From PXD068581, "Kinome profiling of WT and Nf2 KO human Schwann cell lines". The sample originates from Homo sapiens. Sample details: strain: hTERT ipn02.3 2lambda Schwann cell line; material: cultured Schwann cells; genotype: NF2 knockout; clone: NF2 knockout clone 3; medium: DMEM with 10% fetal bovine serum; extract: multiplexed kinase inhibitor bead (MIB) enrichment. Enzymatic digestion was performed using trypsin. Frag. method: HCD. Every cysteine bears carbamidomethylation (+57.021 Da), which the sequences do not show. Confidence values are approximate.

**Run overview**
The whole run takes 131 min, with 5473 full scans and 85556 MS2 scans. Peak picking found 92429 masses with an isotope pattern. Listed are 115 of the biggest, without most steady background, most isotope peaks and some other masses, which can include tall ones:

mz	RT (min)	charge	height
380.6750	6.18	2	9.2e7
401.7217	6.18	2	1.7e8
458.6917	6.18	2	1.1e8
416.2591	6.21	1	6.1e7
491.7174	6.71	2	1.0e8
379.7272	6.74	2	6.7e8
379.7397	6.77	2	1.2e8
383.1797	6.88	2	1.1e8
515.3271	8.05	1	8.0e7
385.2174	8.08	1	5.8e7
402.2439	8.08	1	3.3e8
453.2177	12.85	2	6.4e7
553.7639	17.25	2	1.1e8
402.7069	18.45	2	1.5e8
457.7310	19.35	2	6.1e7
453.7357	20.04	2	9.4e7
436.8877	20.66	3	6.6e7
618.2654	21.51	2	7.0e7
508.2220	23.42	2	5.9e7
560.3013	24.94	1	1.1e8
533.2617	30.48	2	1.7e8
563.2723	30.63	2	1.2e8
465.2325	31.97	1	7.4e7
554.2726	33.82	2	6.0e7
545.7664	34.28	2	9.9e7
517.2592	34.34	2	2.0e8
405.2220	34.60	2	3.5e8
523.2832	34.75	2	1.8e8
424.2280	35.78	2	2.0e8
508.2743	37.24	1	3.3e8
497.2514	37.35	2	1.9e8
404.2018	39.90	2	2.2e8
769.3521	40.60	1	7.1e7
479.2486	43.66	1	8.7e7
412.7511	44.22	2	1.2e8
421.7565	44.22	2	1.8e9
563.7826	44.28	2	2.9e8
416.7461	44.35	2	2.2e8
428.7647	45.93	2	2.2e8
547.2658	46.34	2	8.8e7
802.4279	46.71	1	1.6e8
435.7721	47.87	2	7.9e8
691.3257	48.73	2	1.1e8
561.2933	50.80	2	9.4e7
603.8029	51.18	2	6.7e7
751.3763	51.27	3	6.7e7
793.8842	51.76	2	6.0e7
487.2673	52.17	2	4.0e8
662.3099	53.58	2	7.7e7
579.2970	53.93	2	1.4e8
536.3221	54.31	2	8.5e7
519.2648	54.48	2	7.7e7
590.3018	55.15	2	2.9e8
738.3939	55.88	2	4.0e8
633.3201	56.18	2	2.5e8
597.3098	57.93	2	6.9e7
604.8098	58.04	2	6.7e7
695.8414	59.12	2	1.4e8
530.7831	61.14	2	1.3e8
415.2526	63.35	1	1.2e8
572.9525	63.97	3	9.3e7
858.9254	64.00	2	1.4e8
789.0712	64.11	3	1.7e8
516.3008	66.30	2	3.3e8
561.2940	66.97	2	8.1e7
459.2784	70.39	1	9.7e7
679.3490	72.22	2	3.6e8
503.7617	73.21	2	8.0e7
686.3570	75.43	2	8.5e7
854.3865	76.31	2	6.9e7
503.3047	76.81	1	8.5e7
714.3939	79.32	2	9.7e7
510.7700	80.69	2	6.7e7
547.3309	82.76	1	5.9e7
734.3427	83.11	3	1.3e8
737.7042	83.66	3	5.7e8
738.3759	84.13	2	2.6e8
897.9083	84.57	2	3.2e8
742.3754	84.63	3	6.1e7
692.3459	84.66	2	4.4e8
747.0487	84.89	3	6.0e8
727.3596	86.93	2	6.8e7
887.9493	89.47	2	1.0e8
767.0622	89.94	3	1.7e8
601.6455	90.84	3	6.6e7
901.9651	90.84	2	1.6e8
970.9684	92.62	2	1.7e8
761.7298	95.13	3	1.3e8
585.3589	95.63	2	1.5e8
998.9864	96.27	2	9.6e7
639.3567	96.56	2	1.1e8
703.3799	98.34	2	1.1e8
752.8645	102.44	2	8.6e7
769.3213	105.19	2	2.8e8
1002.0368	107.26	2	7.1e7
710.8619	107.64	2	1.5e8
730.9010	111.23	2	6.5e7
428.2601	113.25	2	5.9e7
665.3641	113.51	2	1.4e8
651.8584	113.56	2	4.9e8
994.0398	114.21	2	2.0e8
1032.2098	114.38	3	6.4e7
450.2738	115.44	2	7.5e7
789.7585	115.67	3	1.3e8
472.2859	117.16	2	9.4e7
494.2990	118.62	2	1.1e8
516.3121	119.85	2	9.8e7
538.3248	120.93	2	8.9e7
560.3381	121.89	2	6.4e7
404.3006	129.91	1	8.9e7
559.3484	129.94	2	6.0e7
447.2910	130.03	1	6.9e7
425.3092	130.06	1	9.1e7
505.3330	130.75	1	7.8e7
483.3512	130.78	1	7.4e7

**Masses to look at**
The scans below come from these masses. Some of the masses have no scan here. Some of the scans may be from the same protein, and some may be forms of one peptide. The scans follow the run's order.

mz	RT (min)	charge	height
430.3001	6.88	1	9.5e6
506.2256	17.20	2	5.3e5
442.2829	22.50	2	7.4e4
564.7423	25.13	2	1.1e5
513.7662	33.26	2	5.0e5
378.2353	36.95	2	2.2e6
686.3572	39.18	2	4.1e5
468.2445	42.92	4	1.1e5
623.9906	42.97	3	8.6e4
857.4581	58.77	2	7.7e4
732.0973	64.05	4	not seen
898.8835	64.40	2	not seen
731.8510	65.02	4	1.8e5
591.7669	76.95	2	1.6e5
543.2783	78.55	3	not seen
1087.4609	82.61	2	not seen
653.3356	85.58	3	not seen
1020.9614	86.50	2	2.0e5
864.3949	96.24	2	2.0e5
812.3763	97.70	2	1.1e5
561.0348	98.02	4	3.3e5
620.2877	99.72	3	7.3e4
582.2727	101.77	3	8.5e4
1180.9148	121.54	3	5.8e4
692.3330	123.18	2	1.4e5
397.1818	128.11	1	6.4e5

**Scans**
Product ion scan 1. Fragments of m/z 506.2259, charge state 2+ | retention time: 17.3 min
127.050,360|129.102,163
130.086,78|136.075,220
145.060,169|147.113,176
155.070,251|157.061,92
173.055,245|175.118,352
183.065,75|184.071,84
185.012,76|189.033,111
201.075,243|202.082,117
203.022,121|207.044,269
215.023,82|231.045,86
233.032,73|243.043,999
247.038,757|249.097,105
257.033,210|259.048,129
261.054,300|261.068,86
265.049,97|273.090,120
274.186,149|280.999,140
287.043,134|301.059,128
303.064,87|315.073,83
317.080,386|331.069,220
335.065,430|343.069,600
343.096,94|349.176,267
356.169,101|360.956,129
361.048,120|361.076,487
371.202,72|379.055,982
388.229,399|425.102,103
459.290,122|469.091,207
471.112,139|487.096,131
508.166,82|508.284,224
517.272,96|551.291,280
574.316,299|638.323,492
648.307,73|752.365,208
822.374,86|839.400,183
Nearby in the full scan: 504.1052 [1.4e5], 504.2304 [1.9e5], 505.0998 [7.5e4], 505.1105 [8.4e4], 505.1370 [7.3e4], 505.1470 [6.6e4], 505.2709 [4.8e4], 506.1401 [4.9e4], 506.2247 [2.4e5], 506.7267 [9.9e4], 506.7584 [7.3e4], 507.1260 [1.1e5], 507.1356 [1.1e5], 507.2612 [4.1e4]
Potential peptides: {"GDSNSYNVR": "confident"}
Peak identities: 638.323 [y5], 388.229 [y3], 175.118 [y1], 551.291 [y4], 173.055 [b2], 136.075 [imm. Y], 752.365 [y6], 839.400 [y7], 145.060 [a2], 274.186 [y2], 822.374 [y7-NH3], 371.202 [y3-NH3]

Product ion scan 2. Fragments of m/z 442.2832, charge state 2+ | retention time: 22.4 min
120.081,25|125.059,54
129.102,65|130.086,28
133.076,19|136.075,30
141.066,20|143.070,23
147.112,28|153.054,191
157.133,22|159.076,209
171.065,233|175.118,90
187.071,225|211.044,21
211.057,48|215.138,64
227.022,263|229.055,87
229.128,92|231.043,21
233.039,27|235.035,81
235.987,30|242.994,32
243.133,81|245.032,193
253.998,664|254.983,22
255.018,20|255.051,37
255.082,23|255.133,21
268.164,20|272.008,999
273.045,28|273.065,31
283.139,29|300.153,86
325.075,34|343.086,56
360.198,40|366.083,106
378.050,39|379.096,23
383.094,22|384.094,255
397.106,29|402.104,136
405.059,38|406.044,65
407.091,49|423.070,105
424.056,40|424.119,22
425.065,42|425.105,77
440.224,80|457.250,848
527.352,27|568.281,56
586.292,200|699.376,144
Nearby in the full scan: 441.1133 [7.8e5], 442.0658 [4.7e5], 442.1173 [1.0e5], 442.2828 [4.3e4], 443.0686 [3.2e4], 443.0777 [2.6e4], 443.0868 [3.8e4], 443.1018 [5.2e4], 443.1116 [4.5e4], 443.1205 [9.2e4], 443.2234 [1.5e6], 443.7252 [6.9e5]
Potential peptides: {"KEVPVAIK": "fairly confident"}
Peak identities: 129.102 [y1-H2O], 147.112 [y1], 130.086 [y1-NH3], 527.352 [y5], 268.164 [b5-H2O²⁺]

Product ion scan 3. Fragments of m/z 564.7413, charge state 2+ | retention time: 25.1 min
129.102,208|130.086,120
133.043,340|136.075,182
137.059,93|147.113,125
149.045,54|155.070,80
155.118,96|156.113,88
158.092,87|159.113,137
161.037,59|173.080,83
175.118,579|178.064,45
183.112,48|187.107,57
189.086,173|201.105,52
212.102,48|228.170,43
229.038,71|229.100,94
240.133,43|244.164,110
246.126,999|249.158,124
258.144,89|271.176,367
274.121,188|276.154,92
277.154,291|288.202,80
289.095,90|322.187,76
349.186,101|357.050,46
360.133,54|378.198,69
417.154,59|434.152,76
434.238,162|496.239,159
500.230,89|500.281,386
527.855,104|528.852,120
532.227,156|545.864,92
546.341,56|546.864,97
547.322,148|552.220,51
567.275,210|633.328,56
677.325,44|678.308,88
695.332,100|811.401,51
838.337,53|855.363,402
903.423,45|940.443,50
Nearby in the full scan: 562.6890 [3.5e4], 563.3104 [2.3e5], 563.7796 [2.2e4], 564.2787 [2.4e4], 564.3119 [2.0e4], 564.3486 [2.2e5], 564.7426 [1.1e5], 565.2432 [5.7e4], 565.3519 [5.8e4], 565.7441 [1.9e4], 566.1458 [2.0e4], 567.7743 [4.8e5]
Potential peptides: {"CLCQAGYEK": "confident"}
Peak identities: 246.126 [a2], 855.363 [y7], 133.043 [a1], 567.275 [y5], 129.102 [y1-H2O], 274.121 [b2], 136.075 [imm. Y], 496.239 [y4], 147.113 [y1], 130.086 [y1-NH3], 695.332 [y6], 276.154 [y2], 258.144 [y2-H2O], 678.308 [y6-NH3], 434.152 [b3], 417.154 [internal CQAG], 360.133 [internal CQA], 838.337 [y7-NH3], 677.325 [y6-H2O]

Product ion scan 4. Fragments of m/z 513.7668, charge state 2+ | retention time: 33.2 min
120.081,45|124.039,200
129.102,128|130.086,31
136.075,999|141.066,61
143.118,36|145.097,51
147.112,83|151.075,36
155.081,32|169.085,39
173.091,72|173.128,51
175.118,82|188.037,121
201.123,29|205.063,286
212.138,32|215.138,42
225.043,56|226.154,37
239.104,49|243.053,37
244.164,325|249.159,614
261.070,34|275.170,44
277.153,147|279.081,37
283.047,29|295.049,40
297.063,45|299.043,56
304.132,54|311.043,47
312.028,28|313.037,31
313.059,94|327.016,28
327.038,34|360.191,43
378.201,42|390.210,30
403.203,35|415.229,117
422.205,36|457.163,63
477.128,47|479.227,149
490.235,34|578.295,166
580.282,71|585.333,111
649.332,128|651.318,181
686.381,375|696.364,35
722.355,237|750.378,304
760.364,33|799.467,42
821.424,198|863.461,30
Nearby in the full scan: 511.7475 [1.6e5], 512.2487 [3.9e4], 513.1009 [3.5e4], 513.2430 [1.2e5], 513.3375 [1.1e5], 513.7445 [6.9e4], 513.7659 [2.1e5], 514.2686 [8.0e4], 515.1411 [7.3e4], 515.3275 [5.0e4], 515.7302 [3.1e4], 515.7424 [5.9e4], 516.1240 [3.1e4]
Potential peptides: {"YLTAVGM(ox)GAK": "confident"}
Peak identities: 136.075 [imm. Y], 249.159 [a2], 686.381 [y8-CH4SO], 750.378 [y8], 205.063 [internal GM(ox)], 578.295 [y6], 479.227 [y5], 277.153 [b2], 129.102 [y1-H2O], 649.332 [y7], 415.229 [y5-CH4SO], 585.333 [y7-CH4SO], 147.112 [y1], 173.091 [internal TA], 304.132 [internal VGM(ox)], 145.097 [internal TA-CO], 275.170 [y3], 360.191 [b3-H2O], 378.201 [b3], 799.467 [y9-CH4SO], 215.138 [internal LT], 422.205 [y4], 155.081 [internal TA-H2O], 130.086 [y1-NH3], 863.461 [y9], 201.123 [y2-NH3]

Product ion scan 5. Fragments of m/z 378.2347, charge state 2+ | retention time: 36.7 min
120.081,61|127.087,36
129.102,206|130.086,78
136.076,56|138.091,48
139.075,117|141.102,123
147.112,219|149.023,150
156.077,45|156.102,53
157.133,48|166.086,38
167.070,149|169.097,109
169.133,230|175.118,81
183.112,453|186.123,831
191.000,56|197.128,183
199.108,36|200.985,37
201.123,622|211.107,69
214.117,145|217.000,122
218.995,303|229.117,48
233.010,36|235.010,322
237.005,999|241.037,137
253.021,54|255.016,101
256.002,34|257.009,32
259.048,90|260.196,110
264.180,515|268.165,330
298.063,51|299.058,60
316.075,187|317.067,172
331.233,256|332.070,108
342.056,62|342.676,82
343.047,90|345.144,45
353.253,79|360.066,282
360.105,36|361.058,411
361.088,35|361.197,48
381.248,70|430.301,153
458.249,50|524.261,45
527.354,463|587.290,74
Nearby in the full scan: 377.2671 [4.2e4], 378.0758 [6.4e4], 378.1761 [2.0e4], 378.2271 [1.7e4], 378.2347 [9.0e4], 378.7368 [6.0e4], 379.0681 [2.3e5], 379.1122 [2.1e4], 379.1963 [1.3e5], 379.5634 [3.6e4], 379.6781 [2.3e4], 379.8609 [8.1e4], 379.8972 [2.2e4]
Potential peptides: {"EVPVAIK": "confident"}
Peak identities: 201.123 [a2], 264.180 [y5²⁺], 527.354 [y5], 268.165 [internal PVA], 331.233 [y3], 147.112 [y1], 129.102 [y1-H2O], 430.301 [y4], 260.196 [y2], 130.086 [y1-NH3], 381.248 [internal PVAI], 211.107 [b2-H2O], 229.117 [b2]

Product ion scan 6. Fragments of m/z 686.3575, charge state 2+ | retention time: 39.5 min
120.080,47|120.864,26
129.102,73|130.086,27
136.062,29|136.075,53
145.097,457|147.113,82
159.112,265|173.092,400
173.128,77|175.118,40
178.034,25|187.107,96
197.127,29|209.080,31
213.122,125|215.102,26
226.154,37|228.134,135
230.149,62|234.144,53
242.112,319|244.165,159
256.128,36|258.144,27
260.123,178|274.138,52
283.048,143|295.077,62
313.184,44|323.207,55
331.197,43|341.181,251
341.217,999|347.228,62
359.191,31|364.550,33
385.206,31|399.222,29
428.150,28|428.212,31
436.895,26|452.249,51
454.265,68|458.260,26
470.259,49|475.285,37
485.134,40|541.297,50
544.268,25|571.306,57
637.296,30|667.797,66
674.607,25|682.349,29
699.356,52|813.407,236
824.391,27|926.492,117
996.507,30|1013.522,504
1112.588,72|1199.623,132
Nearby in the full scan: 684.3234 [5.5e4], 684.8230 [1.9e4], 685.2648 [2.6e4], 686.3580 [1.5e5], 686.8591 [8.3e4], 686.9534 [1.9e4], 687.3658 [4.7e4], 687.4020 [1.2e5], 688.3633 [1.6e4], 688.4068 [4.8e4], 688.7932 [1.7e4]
Potential peptides: {"TASVSINQTEPPK": "confident"}
Peak identities: 341.217 [y3], 1013.522 [y9], 145.097 [a2], 173.092 [b2], 242.112 [b3-H2O], 159.112 [internal SV-CO], 341.181 [b4-H2O], 813.407 [y7], 260.123 [b3], 244.165 [y2], 228.134 [internal IN], 1199.623 [y11], 926.492 [y8], 187.107 [internal SV], 147.113 [y1], 129.102 [y1-H2O], 1112.588 [y10], 571.306 [y5], 323.207 [y3-H2O], 274.138 [internal SVS], 452.249 [y4-H2O], 541.297 [b6-H2O], 470.259 [y4], 331.197 [a4], 226.154 [y2-H2O], 256.128 [internal SVS-H2O], 359.191 [b4], 428.212 [b5-H2O], 258.144 [internal ASV], 130.086 [y1-NH3]

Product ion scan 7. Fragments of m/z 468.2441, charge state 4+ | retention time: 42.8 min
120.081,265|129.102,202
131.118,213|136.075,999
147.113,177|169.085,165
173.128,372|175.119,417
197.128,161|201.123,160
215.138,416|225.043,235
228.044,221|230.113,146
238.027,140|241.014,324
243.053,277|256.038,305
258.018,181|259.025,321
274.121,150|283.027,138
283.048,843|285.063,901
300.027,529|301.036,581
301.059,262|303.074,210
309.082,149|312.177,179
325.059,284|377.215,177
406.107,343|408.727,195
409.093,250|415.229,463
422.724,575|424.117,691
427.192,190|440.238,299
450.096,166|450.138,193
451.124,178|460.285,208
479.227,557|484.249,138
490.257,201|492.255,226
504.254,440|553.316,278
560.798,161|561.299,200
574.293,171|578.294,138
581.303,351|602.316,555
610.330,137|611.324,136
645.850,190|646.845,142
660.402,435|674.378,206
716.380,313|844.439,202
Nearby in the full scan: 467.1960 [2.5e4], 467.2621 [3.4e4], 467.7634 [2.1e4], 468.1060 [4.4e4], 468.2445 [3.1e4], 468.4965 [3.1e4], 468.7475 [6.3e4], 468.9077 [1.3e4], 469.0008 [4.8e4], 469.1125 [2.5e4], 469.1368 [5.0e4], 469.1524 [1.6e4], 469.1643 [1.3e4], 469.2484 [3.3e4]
Compared with scan 4, the neutral mass is about 843.43 Da heavier. The peaks in common include that scan's y1, y5 and y6.
Potential peptides: {"TRPPSAPHYLTAVGM(ox)GAK": "fairly confident"}
Peak identities: 136.075 [imm. Y], 422.724 [b8²⁺], 479.227 [y5], 602.316 [b11-H2O²⁺], 415.229 [y5-CH4SO], 504.254 [b9²⁺], 716.380 [b14-NH3²⁺], 844.439 [b8], 129.102 [y1-H2O], 561.299 [b10²⁺+i], 147.113 [y1], 560.798 [b10²⁺], 201.123 [y2-NH3], 646.845 [b12²⁺], 578.294 [y6], 610.330 [b6], 611.324 [b11²⁺]

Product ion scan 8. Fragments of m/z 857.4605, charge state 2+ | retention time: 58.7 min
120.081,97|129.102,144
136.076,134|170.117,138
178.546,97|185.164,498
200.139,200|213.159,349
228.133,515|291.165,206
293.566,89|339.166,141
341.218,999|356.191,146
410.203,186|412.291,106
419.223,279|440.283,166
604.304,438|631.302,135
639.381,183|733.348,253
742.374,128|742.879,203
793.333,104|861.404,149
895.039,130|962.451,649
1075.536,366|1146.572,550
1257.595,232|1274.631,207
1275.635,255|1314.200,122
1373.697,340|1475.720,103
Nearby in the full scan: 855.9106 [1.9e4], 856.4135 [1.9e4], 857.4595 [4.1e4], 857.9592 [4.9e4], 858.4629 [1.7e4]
Potential peptides: {"LVQVQALTQEGQGAGSK": "confident"}
Peak identities: 341.218 [b3], 962.451 [y10], 1146.572 [y12], 228.133 [internal VQ], 185.164 [a2], 604.304 [y7], 1075.536 [y11], 213.159 [b2], 1373.697 [y14], 419.223 [y5], 1275.635 [y13+i], 733.348 [y8], 1257.595 [y13-NH3], 1274.631 [y13], 291.165 [y3], 742.879 [y15-H2O²⁺+i], 200.139 [internal VQ-CO], 639.381 [b6], 440.283 [b4], 861.404 [y9], 356.191 [internal QVQ], 129.102 [y1-H2O], 742.374 [y15-H2O²⁺], 412.291 [a4]

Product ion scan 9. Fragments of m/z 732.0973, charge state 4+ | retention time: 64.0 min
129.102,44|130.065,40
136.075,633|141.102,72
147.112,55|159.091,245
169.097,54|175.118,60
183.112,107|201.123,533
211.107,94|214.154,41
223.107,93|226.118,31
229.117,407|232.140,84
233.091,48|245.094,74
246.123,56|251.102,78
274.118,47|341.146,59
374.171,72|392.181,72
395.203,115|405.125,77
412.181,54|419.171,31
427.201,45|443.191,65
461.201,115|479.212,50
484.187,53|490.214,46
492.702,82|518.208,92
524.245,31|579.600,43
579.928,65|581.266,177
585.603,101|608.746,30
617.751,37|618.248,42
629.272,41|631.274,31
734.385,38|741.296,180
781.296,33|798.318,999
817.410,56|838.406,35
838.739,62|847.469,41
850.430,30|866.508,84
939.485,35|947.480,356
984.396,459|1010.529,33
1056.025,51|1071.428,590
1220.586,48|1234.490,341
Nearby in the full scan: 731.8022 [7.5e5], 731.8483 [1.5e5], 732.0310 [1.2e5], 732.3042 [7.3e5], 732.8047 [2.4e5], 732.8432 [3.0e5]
Potential peptides: {"APQDPASM(ox)PCTRPPSAPHYLTAVGMGAK via the M+1 peak": "leaning"}
Peak identities: 136.075 [imm. Y], 1071.428 [b10], 201.123 [y2-NH3], 405.125 [internal M(ox)PC], 141.102 [a2], 838.739 [y24³⁺+i], 341.146 [internal PQD], 147.112 [y1], 169.097 [b2], 412.181 [b4], 1056.025 [y20²⁺], 129.102 [y1-H2O], 847.469 [y9], 734.385 [y8], 838.406 [y24³⁺], 1010.529 [y10]

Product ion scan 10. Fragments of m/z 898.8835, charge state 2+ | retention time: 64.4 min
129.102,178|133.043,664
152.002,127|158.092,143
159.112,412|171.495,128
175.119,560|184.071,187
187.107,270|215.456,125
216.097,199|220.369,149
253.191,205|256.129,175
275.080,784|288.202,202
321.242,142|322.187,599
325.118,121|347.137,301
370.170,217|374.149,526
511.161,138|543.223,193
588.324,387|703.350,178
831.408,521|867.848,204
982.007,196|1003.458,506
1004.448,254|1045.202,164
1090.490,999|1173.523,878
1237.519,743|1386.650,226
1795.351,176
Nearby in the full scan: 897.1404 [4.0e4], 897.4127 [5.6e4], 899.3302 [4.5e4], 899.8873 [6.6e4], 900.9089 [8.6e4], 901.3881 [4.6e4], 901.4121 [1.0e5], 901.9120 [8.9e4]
Potential peptides: {"SVCNVM(ox)SGDQDNWLR": "confident"}
Peak identities: 1090.490 [y9], 1173.523 [y10-CH4SO], 275.080 [internal CN], 1237.519 [y10], 133.043 [imm. C(cam)], 175.119 [y1], 374.149 [internal VCN], 831.408 [y6], 1003.458 [y8], 159.112 [a2], 588.324 [y4], 347.137 [b3], 187.107 [b2], 288.202 [y2], 543.223 [b5-NH3], 703.350 [y5], 158.092 [y1-NH3]

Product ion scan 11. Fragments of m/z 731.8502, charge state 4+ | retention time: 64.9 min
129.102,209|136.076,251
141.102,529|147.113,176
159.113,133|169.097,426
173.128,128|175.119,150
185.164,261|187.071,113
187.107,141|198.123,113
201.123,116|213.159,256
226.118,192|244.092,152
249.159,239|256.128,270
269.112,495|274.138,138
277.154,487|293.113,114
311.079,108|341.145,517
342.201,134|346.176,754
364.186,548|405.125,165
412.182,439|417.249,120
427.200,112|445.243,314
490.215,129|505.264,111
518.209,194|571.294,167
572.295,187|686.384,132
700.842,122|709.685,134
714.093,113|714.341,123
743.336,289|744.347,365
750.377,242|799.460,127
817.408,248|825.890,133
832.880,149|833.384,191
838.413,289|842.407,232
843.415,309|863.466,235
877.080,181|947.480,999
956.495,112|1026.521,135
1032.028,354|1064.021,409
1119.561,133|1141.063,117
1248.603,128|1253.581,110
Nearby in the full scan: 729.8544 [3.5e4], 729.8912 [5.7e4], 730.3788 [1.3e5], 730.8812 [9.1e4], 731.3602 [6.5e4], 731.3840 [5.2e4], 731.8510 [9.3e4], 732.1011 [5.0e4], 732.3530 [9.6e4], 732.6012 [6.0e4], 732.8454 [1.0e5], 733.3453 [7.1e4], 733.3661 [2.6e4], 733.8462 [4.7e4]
Against scan 4, the neutral mass is about 1897.85 Da heavier. Shared peaks include scan 4's y1, y8 and y9.
Potential peptides: {"APQDPASMPCTRPPSAPHYLTAVGM(ox)GAK": "fairly confident"}
Peak identities: 141.102 [a2], 341.145 [internal PQD], 412.182 [b4], 169.097 [b2], 1064.021 [y20²⁺], 1032.028 [y20-CH4SO²⁺], 838.413 [y24³⁺], 256.128 [internal PAS], 136.076 [imm. Y], 750.377 [y8], 863.466 [y9], 129.102 [y1-H2O], 833.384 [b16²⁺+i], 147.113 [y1], 832.880 [b16²⁺], 1026.521 [y10], 709.685 [y20³⁺], 686.384 [y8-CH4SO], 1248.603 [y24-NH3²⁺], 714.341 [y27⁴⁺+i], 201.123 [y2-NH3], 714.093 [y27⁴⁺]

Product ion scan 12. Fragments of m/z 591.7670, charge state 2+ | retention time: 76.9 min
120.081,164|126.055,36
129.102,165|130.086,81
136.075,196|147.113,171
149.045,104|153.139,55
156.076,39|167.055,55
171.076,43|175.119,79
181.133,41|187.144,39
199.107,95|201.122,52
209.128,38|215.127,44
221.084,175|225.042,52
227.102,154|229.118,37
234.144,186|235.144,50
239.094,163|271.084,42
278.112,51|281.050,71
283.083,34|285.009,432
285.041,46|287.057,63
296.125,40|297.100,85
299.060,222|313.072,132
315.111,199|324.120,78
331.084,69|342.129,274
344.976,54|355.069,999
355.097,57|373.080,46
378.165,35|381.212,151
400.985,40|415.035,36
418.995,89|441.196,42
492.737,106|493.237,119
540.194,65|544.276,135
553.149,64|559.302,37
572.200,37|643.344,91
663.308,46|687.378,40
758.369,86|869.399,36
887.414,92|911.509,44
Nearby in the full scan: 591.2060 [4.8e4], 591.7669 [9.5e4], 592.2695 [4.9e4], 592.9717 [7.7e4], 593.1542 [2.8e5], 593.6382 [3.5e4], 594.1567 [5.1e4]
Potential peptides: {"(pyro)-QSPEDVYFSK": "confident"}
Peak identities: 342.129 [internal PED], 136.075 [imm. Y], 234.144 [y2], 147.113 [y1], 129.102 [y1-H2O], 120.081 [imm. F], 381.212 [y3], 544.276 [y4], 493.237 [y8²⁺+i], 492.737 [y8²⁺], 887.414 [y7], 643.344 [y5], 758.369 [y6], 130.086 [y1-NH3], 324.120 [internal PED-H2O], 540.194 [b5], 278.112 [b3-H2O], 171.076 [a2], 441.196 [internal PEDV], 296.125 [b3], 869.399 [y7-H2O], 378.165 [internal DVY]

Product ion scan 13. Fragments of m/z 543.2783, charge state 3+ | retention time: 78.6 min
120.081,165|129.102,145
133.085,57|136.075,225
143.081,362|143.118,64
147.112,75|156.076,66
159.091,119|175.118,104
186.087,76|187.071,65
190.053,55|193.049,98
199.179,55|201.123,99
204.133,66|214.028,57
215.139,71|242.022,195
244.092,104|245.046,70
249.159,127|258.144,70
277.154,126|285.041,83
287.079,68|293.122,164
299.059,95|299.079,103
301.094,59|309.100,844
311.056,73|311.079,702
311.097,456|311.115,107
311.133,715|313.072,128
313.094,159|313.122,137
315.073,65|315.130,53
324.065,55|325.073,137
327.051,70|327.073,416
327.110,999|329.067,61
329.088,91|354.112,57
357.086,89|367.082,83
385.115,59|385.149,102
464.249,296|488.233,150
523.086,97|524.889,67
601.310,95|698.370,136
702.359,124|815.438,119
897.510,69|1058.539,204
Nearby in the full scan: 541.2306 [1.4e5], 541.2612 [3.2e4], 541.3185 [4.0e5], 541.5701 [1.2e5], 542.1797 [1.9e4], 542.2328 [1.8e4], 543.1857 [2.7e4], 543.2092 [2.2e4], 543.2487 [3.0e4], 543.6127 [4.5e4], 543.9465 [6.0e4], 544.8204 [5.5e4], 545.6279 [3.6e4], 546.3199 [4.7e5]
Potential peptides: {"AAAGGELGWLTHPYGK": "confident"}
Peak identities: 143.081 [b2], 464.249 [y4], 136.075 [imm. Y], 1058.539 [y9], 129.102 [y1-H2O], 702.359 [y6], 815.438 [y7], 159.091 [imm. W], 601.310 [y5], 147.112 [y1], 204.133 [y2]

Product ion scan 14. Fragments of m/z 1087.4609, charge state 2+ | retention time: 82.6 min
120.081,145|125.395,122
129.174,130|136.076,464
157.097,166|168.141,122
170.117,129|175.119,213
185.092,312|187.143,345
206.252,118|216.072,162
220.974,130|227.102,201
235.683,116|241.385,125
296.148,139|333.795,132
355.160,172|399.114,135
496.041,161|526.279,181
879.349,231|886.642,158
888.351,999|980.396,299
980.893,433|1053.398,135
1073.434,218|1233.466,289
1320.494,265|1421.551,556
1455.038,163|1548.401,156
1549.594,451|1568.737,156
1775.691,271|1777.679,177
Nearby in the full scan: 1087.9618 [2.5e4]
Potential peptides: {"TLPSPEGATSCECEEGFFR": "confident"}
Peak identities: 888.351 [y15²⁺], 1421.551 [y11], 1549.594 [y13], 980.893 [y17²⁺+i], 187.143 [a2], 185.092 [internal PS], 980.396 [y17²⁺], 1233.466 [y9], 1775.691 [y15], 1320.494 [y10], 879.349 [y15-H2O²⁺], 1073.434 [y8], 175.119 [y1], 227.102 [internal PE], 526.279 [y4], 355.160 [internal PEGA], 157.097 [internal PS-CO], 120.081 [imm. F]

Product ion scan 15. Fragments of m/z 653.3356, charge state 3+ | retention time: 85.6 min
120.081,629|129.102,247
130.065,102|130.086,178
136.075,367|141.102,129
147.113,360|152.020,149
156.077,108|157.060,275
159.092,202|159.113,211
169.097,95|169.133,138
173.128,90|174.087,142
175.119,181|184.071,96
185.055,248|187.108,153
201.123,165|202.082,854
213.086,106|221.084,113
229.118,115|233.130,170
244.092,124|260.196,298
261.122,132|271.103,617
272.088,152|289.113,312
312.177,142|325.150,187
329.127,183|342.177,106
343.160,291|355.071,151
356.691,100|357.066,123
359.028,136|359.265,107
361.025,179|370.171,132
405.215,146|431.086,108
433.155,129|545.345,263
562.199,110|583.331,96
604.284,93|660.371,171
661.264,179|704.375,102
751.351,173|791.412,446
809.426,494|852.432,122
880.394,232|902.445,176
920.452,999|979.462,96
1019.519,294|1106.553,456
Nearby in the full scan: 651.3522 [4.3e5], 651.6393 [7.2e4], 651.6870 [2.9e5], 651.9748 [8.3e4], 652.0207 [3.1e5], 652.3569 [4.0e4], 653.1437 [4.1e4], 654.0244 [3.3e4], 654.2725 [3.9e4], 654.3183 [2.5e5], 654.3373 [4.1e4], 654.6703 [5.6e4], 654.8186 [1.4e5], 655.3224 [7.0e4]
Potential peptides: {"STTSLSVSWSIPPPQQSR": "tentative"}
Peak identities: 809.426 [y7], 791.412 [y14²⁺], 159.092 [imm. W], 175.119 [y1], 405.215 [y7²⁺], 356.691 [y6²⁺]
Likely co-fragmented peptide: SNSVEMDWVLK (2+, m/z 654.32): 147.113 [y1], 202.082 [b2], 260.196 [y2], 289.113 [b3], 359.265 [y3], 545.345 [y4], 660.371 [y5], 920.452 [y7], 1019.519 [y8], 1106.553 [y9]

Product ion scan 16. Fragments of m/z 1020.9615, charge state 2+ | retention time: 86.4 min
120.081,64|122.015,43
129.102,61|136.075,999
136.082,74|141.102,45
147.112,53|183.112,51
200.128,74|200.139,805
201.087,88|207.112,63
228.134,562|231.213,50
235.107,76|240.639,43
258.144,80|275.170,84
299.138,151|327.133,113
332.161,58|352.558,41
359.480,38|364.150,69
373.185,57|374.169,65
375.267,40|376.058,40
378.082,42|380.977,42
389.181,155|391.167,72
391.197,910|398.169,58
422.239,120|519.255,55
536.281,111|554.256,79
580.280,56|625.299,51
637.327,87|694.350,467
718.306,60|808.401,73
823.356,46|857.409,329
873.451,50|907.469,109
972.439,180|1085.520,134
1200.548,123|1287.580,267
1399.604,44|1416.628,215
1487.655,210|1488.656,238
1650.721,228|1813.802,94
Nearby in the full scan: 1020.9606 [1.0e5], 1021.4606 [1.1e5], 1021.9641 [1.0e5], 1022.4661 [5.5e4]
Potential peptides: {"NLYYAESDLDYGTNFQK": "confident"}
Peak identities: 136.075 [imm. Y], 391.197 [b3], 200.139 [a2], 228.134 [b2], 694.350 [y6], 857.409 [y7], 1287.580 [y11], 1488.656 [y13+i], 1650.721 [y14], 1416.628 [y12], 1487.655 [y13], 972.439 [y8], 299.138 [internal YY-CO], 1085.520 [y9], 1200.548 [y10], 422.239 [y3], 327.133 [internal YY], 536.281 [y4], 1813.802 [y15], 201.087 [internal AE], 637.327 [y5], 275.170 [y2], 258.144 [y2-NH3], 554.256 [b4], 235.107 [internal YA], 364.150 [internal YAE], 374.169 [b3-NH3], 120.081 [imm. F], 207.112 [internal YA-CO], 129.102 [y1-H2O], 398.169 [internal YYA], 373.185 [b3-H2O], 519.255 [y4-NH3], 147.112 [y1], 625.299 [b5], 823.356 [b7-H2O], 1399.604 [y12-NH3]

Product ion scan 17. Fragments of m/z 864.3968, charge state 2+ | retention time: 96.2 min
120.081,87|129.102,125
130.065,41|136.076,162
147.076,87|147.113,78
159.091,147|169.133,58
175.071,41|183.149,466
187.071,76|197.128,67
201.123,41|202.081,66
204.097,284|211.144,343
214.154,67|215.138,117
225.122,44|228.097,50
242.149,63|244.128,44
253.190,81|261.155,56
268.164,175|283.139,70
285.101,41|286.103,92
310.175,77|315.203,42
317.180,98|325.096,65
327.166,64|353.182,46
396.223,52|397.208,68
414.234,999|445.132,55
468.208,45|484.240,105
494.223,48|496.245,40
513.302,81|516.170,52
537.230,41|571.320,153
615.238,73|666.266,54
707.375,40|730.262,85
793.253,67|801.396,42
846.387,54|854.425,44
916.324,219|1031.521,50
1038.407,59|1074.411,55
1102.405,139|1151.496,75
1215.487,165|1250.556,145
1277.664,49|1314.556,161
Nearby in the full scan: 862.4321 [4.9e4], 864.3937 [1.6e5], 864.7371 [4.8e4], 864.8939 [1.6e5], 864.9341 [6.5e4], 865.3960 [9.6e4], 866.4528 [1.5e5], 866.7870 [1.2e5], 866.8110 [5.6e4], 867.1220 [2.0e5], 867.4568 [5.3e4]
Potential peptides: {"M(ox)HCAVDGEWLVPIGQ": "confident"}
Peak identities: 414.234 [y4], 183.149 [internal PI-CO], 211.144 [internal PI], 204.097 [y2], 916.324 [b8], 268.164 [internal PIG], 1215.487 [b10], 1314.556 [b11], 159.091 [imm. W], 1250.556 [b11-CH4SO], 1102.405 [b9], 317.180 [y3], 147.076 [y1], 730.262 [b6], 513.302 [y5], 187.071 [y2-NH3], 1151.496 [b10-CH4SO], 615.238 [b5], 397.208 [y4-NH3], 197.128 [internal VP], 1038.407 [b9-CH4SO], 169.133 [internal VP-CO], 1074.411 [a9], 445.132 [b3], 666.266 [b6-CH4SO], 396.223 [y4-H2O], 516.170 [b4], 285.101 [b2]

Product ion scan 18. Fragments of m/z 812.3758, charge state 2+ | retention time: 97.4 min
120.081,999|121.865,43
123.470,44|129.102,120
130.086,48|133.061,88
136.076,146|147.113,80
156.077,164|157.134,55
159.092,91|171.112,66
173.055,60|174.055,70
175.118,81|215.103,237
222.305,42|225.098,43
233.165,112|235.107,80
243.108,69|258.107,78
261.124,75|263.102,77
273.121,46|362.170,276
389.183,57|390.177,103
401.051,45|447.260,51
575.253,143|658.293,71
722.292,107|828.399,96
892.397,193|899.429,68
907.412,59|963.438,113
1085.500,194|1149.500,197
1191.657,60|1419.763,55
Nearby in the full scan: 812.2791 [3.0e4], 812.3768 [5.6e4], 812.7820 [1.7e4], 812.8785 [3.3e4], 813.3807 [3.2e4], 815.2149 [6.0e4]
Potential peptides: {"VDFLGEAGIM(ox)GQFSH": "confident"}
Peak identities: 120.081 [imm. F], 362.170 [b3], 215.103 [b2], 1149.500 [y11], 1085.500 [y11-CH4SO], 892.397 [y8], 156.077 [y1], 575.253 [y5], 963.438 [y9], 722.292 [y6], 390.177 [y3], 828.399 [y8-CH4SO], 235.107 [internal FS], 258.107 [internal GEA], 263.102 [internal DF], 658.293 [y6-CH4SO], 243.108 [y2], 171.112 [internal LG], 389.183 [internal AGIM(ox)], 225.098 [y2-H2O]

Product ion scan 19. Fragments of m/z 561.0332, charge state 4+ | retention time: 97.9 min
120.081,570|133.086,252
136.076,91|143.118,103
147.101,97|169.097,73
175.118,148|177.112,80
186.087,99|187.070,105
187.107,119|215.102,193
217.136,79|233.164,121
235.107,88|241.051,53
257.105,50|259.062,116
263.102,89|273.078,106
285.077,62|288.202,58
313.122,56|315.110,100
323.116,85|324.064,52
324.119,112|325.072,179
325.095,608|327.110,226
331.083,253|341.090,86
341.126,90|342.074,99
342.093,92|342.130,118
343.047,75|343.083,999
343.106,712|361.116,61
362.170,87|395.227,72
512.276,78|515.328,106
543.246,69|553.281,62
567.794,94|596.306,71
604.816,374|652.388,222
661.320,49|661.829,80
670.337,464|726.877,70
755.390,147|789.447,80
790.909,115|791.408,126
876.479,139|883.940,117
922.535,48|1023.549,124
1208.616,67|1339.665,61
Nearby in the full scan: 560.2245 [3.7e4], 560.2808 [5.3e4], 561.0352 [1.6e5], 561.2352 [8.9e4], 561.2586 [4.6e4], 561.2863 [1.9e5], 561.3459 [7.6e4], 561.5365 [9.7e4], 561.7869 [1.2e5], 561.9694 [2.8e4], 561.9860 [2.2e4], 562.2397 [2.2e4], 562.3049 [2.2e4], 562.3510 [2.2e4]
Relative to scan 18, this peptide measures about 617.37 Da heavier. Recurring here: scan 18's b2 and b3. Shifted by that mass: scan 18's y6 to 1339.665 (y11 here).
Potential peptides: {"VDFLGEAGIMGQFSHHNIIR": "confident"}
Peak identities: 120.081 [imm. F], 670.337 [y11²⁺], 604.816 [y10²⁺], 652.388 [y5], 215.102 [b2], 175.118 [y1], 755.390 [y13²⁺], 876.479 [y7], 791.408 [y14²⁺+i], 1023.549 [y8], 187.107 [a2], 883.940 [y16²⁺], 790.909 [y14²⁺], 515.328 [y4], 567.794 [y9-NH3²⁺], 362.170 [b3], 789.447 [y6], 661.829 [y11-NH3²⁺], 512.276 [y8²⁺], 395.227 [y6²⁺], 596.306 [y10-NH3²⁺], 726.877 [y12²⁺], 1208.616 [y10], 1339.665 [y11], 288.202 [y2], 661.320 [b6]

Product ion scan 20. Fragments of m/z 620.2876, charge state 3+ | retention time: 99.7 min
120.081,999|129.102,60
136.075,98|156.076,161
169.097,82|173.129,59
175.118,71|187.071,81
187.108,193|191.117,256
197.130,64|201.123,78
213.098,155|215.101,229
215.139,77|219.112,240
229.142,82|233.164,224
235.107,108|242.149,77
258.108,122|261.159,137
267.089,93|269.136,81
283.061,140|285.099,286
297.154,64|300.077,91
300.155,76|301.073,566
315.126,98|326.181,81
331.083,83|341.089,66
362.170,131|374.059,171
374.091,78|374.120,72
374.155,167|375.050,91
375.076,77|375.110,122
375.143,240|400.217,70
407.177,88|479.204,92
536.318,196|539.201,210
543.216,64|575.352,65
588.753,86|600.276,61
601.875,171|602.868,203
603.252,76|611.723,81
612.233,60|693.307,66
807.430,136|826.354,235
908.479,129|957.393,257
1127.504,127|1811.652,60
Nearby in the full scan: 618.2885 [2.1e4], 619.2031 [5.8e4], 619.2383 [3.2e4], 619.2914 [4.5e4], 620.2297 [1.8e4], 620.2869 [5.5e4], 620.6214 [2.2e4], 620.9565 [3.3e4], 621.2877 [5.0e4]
Against scan 19, the neutral mass is about 382.26 Da lighter. Shared peaks include scan 19's b2 and b3. Moved by the same mass, divided by the ion's charge: scan 19's y6 to 407.177 (y3 here), y10 to 826.354 (y7 here), y11 to 957.393 (y8 here), y11²⁺ to 479.204 (y8²⁺ here).
Potential peptides: {"VDFLGEAGIMGQFSHHN": "fairly confident"}
Peak identities: 120.081 [imm. F], 957.393 [y8], 826.354 [y7], 215.101 [b2], 187.108 [a2], 362.170 [b3], 1127.504 [y10], 258.108 [internal GEA], 315.126 [internal GEAG], 479.204 [y8²⁺], 407.177 [y3], 242.149 [internal AGI], 300.155 [internal LGE]

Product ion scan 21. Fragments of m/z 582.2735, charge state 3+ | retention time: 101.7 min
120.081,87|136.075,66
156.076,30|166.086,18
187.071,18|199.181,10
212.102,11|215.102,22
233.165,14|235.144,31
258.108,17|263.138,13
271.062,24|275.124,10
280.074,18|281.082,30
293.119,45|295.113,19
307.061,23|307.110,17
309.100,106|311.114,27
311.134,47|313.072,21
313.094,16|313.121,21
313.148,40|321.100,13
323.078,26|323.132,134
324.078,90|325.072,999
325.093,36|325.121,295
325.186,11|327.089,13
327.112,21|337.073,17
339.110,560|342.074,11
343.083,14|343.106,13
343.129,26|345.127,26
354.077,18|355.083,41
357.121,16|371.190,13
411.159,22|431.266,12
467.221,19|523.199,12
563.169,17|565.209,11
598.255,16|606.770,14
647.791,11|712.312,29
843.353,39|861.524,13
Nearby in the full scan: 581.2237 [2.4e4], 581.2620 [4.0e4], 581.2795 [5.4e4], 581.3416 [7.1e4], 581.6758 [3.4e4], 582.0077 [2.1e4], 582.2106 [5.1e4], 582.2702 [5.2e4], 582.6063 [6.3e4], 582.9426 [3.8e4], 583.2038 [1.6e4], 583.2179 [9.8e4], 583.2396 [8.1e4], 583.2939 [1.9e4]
Against scan 20, this peptide measures about 114.04 Da lighter. Recurring here: scan 20's b2. Moved by the same mass: scan 20's y7 to 712.312 (y6 here), y8 to 843.353 (y7 here).
Potential peptides: {"VDFLGEAGIMGQFSHH": "tentative"}
Peak identities: 120.081 [imm. F], 843.353 [y7], 156.076 [y1], 712.312 [y6], 215.102 [b2], 275.124 [y2-H2O]

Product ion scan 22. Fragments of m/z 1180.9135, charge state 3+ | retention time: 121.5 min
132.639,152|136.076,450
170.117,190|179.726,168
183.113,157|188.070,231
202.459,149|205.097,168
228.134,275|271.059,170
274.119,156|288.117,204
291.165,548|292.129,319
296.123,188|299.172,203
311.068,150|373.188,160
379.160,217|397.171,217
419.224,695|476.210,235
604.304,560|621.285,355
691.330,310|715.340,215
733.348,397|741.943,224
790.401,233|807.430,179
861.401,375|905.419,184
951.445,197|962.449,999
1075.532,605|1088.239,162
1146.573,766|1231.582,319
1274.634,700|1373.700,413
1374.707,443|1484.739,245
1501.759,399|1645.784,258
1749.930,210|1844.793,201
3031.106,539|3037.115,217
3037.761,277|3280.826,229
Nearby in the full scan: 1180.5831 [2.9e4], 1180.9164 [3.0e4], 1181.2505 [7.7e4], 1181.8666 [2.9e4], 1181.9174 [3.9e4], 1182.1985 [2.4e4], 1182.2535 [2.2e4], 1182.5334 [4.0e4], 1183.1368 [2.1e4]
Potential peptides: {"TEGFSVTLDDLAPDTTYLVQVQALTQEGQGAGSK via the M+1 peak": "fairly confident"}
Peak identities: 962.449 [y10], 1146.573 [y12], 1274.634 [y13], 419.224 [y5], 1075.532 [y11], 604.304 [y7], 291.165 [y3], 136.076 [imm. Y], 1374.707 [y14+i], 1373.700 [y14], 1501.759 [y15], 733.348 [y8], 861.401 [y9], 621.285 [b6], 292.129 [internal GFS], 1231.582 [b12-H2O], 691.330 [internal PDTTYL], 228.134 [internal VQ], 1484.739 [y15-NH3], 715.340 [y8-H2O], 288.117 [b3], 299.172 [internal VQA], 205.097 [internal GF], 274.119 [internal GFS-H2O]

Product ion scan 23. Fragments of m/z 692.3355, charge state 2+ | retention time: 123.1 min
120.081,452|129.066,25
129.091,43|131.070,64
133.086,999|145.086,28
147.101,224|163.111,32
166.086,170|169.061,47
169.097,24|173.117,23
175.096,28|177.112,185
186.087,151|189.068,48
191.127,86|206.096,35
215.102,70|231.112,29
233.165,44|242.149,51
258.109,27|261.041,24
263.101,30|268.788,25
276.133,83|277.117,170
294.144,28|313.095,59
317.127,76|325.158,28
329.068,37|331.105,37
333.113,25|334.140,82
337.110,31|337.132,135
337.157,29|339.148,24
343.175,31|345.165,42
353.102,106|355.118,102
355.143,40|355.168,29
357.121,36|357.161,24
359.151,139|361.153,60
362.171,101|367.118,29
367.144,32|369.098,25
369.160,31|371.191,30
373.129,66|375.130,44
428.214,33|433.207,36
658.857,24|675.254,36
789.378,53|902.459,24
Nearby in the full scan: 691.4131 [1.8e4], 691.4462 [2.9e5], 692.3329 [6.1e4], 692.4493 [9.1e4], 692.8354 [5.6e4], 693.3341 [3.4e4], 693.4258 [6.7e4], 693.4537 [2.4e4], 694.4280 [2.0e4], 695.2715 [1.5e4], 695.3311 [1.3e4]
Potential peptides: {"VDFLGEAGIMGQF": "confident"}
Peak identities: 120.081 [imm. F], 166.086 [y1], 277.117 [y2-NH3], 362.171 [b3], 276.133 [y2-H2O], 334.140 [y3-NH3], 317.127 [internal MGQ], 215.102 [b2], 789.378 [b8], 242.149 [internal AGI], 433.207 [internal DFLG], 371.191 [internal LGEA], 294.144 [y2], 258.109 [internal GEA], 902.459 [b9]

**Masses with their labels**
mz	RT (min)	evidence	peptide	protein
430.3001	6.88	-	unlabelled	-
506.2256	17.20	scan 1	GDSNSYNVR	EPHA2
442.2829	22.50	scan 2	KEVPVAIK	EPHA2
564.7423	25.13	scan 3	CLCQAGYEK	EPHA2
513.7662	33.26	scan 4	YLTAVGM(ox)GAK	EPHA2
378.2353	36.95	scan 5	EVPVAIK	EPHA2
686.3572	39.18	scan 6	TASVSINQTEPPK	EPHA2
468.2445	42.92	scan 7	TRPPSAPHYLTAVGM(ox)GAK	EPHA2
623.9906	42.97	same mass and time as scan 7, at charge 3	TRPPSAPHYLTAVGM(ox)GAK	EPHA2
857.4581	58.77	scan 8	LVQVQALTQEGQGAGSK	EPHA2
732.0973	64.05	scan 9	APQDPASM(ox)PCTRPPSAPHYLTAVGMGAK via the M+1 peak (uncertain)	EPHA2, if the peptide is right
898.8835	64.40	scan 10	SVCNVM(ox)SGDQDNWLR	EPHA2
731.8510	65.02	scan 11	APQDPASMPCTRPPSAPHYLTAVGM(ox)GAK	EPHA2
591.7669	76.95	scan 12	(pyro)-QSPEDVYFSK	EPHA2
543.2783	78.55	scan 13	AAAGGELGWLTHPYGK	EPHA2
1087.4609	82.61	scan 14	TLPSPEGATSCECEEGFFR	EPHA2
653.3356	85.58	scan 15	STTSLSVSWSIPPPQQSR (uncertain)	EPHA2, if the peptide is right
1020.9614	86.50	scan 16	NLYYAESDLDYGTNFQK	EPHA2
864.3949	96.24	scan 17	M(ox)HCAVDGEWLVPIGQ	EPHA2
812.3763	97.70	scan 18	VDFLGEAGIM(ox)GQFSH	EPHA2
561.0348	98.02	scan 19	VDFLGEAGIMGQFSHHNIIR	EPHA2
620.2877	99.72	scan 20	VDFLGEAGIMGQFSHHN	EPHA2
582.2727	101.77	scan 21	VDFLGEAGIMGQFSHH (uncertain)	EPHA2, if the peptide is right
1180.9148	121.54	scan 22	TEGFSVTLDDLAPDTTYLVQVQALTQEGQGAGSK via the M+1 peak	EPHA2
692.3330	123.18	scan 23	VDFLGEAGIMGQF	EPHA2
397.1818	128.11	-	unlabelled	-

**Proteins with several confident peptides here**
- Scans 1, 2, 3, 4, 5, 6, 7, 8, 10, 11, 12, 13, 14, 16, 17, 18, 19, 20, 22 and 23: 20 peptides of Ephrin type-A receptor 2 (EPHA2, P29317). These scans cover residues 35-50, 68-82, 120-136, 245-268, 297-343, 429-441, 477-485, 487-520, 569-578, 639-646 and 658-677 of its 976 residues. Scans 9, 15 and 21 may belong here too.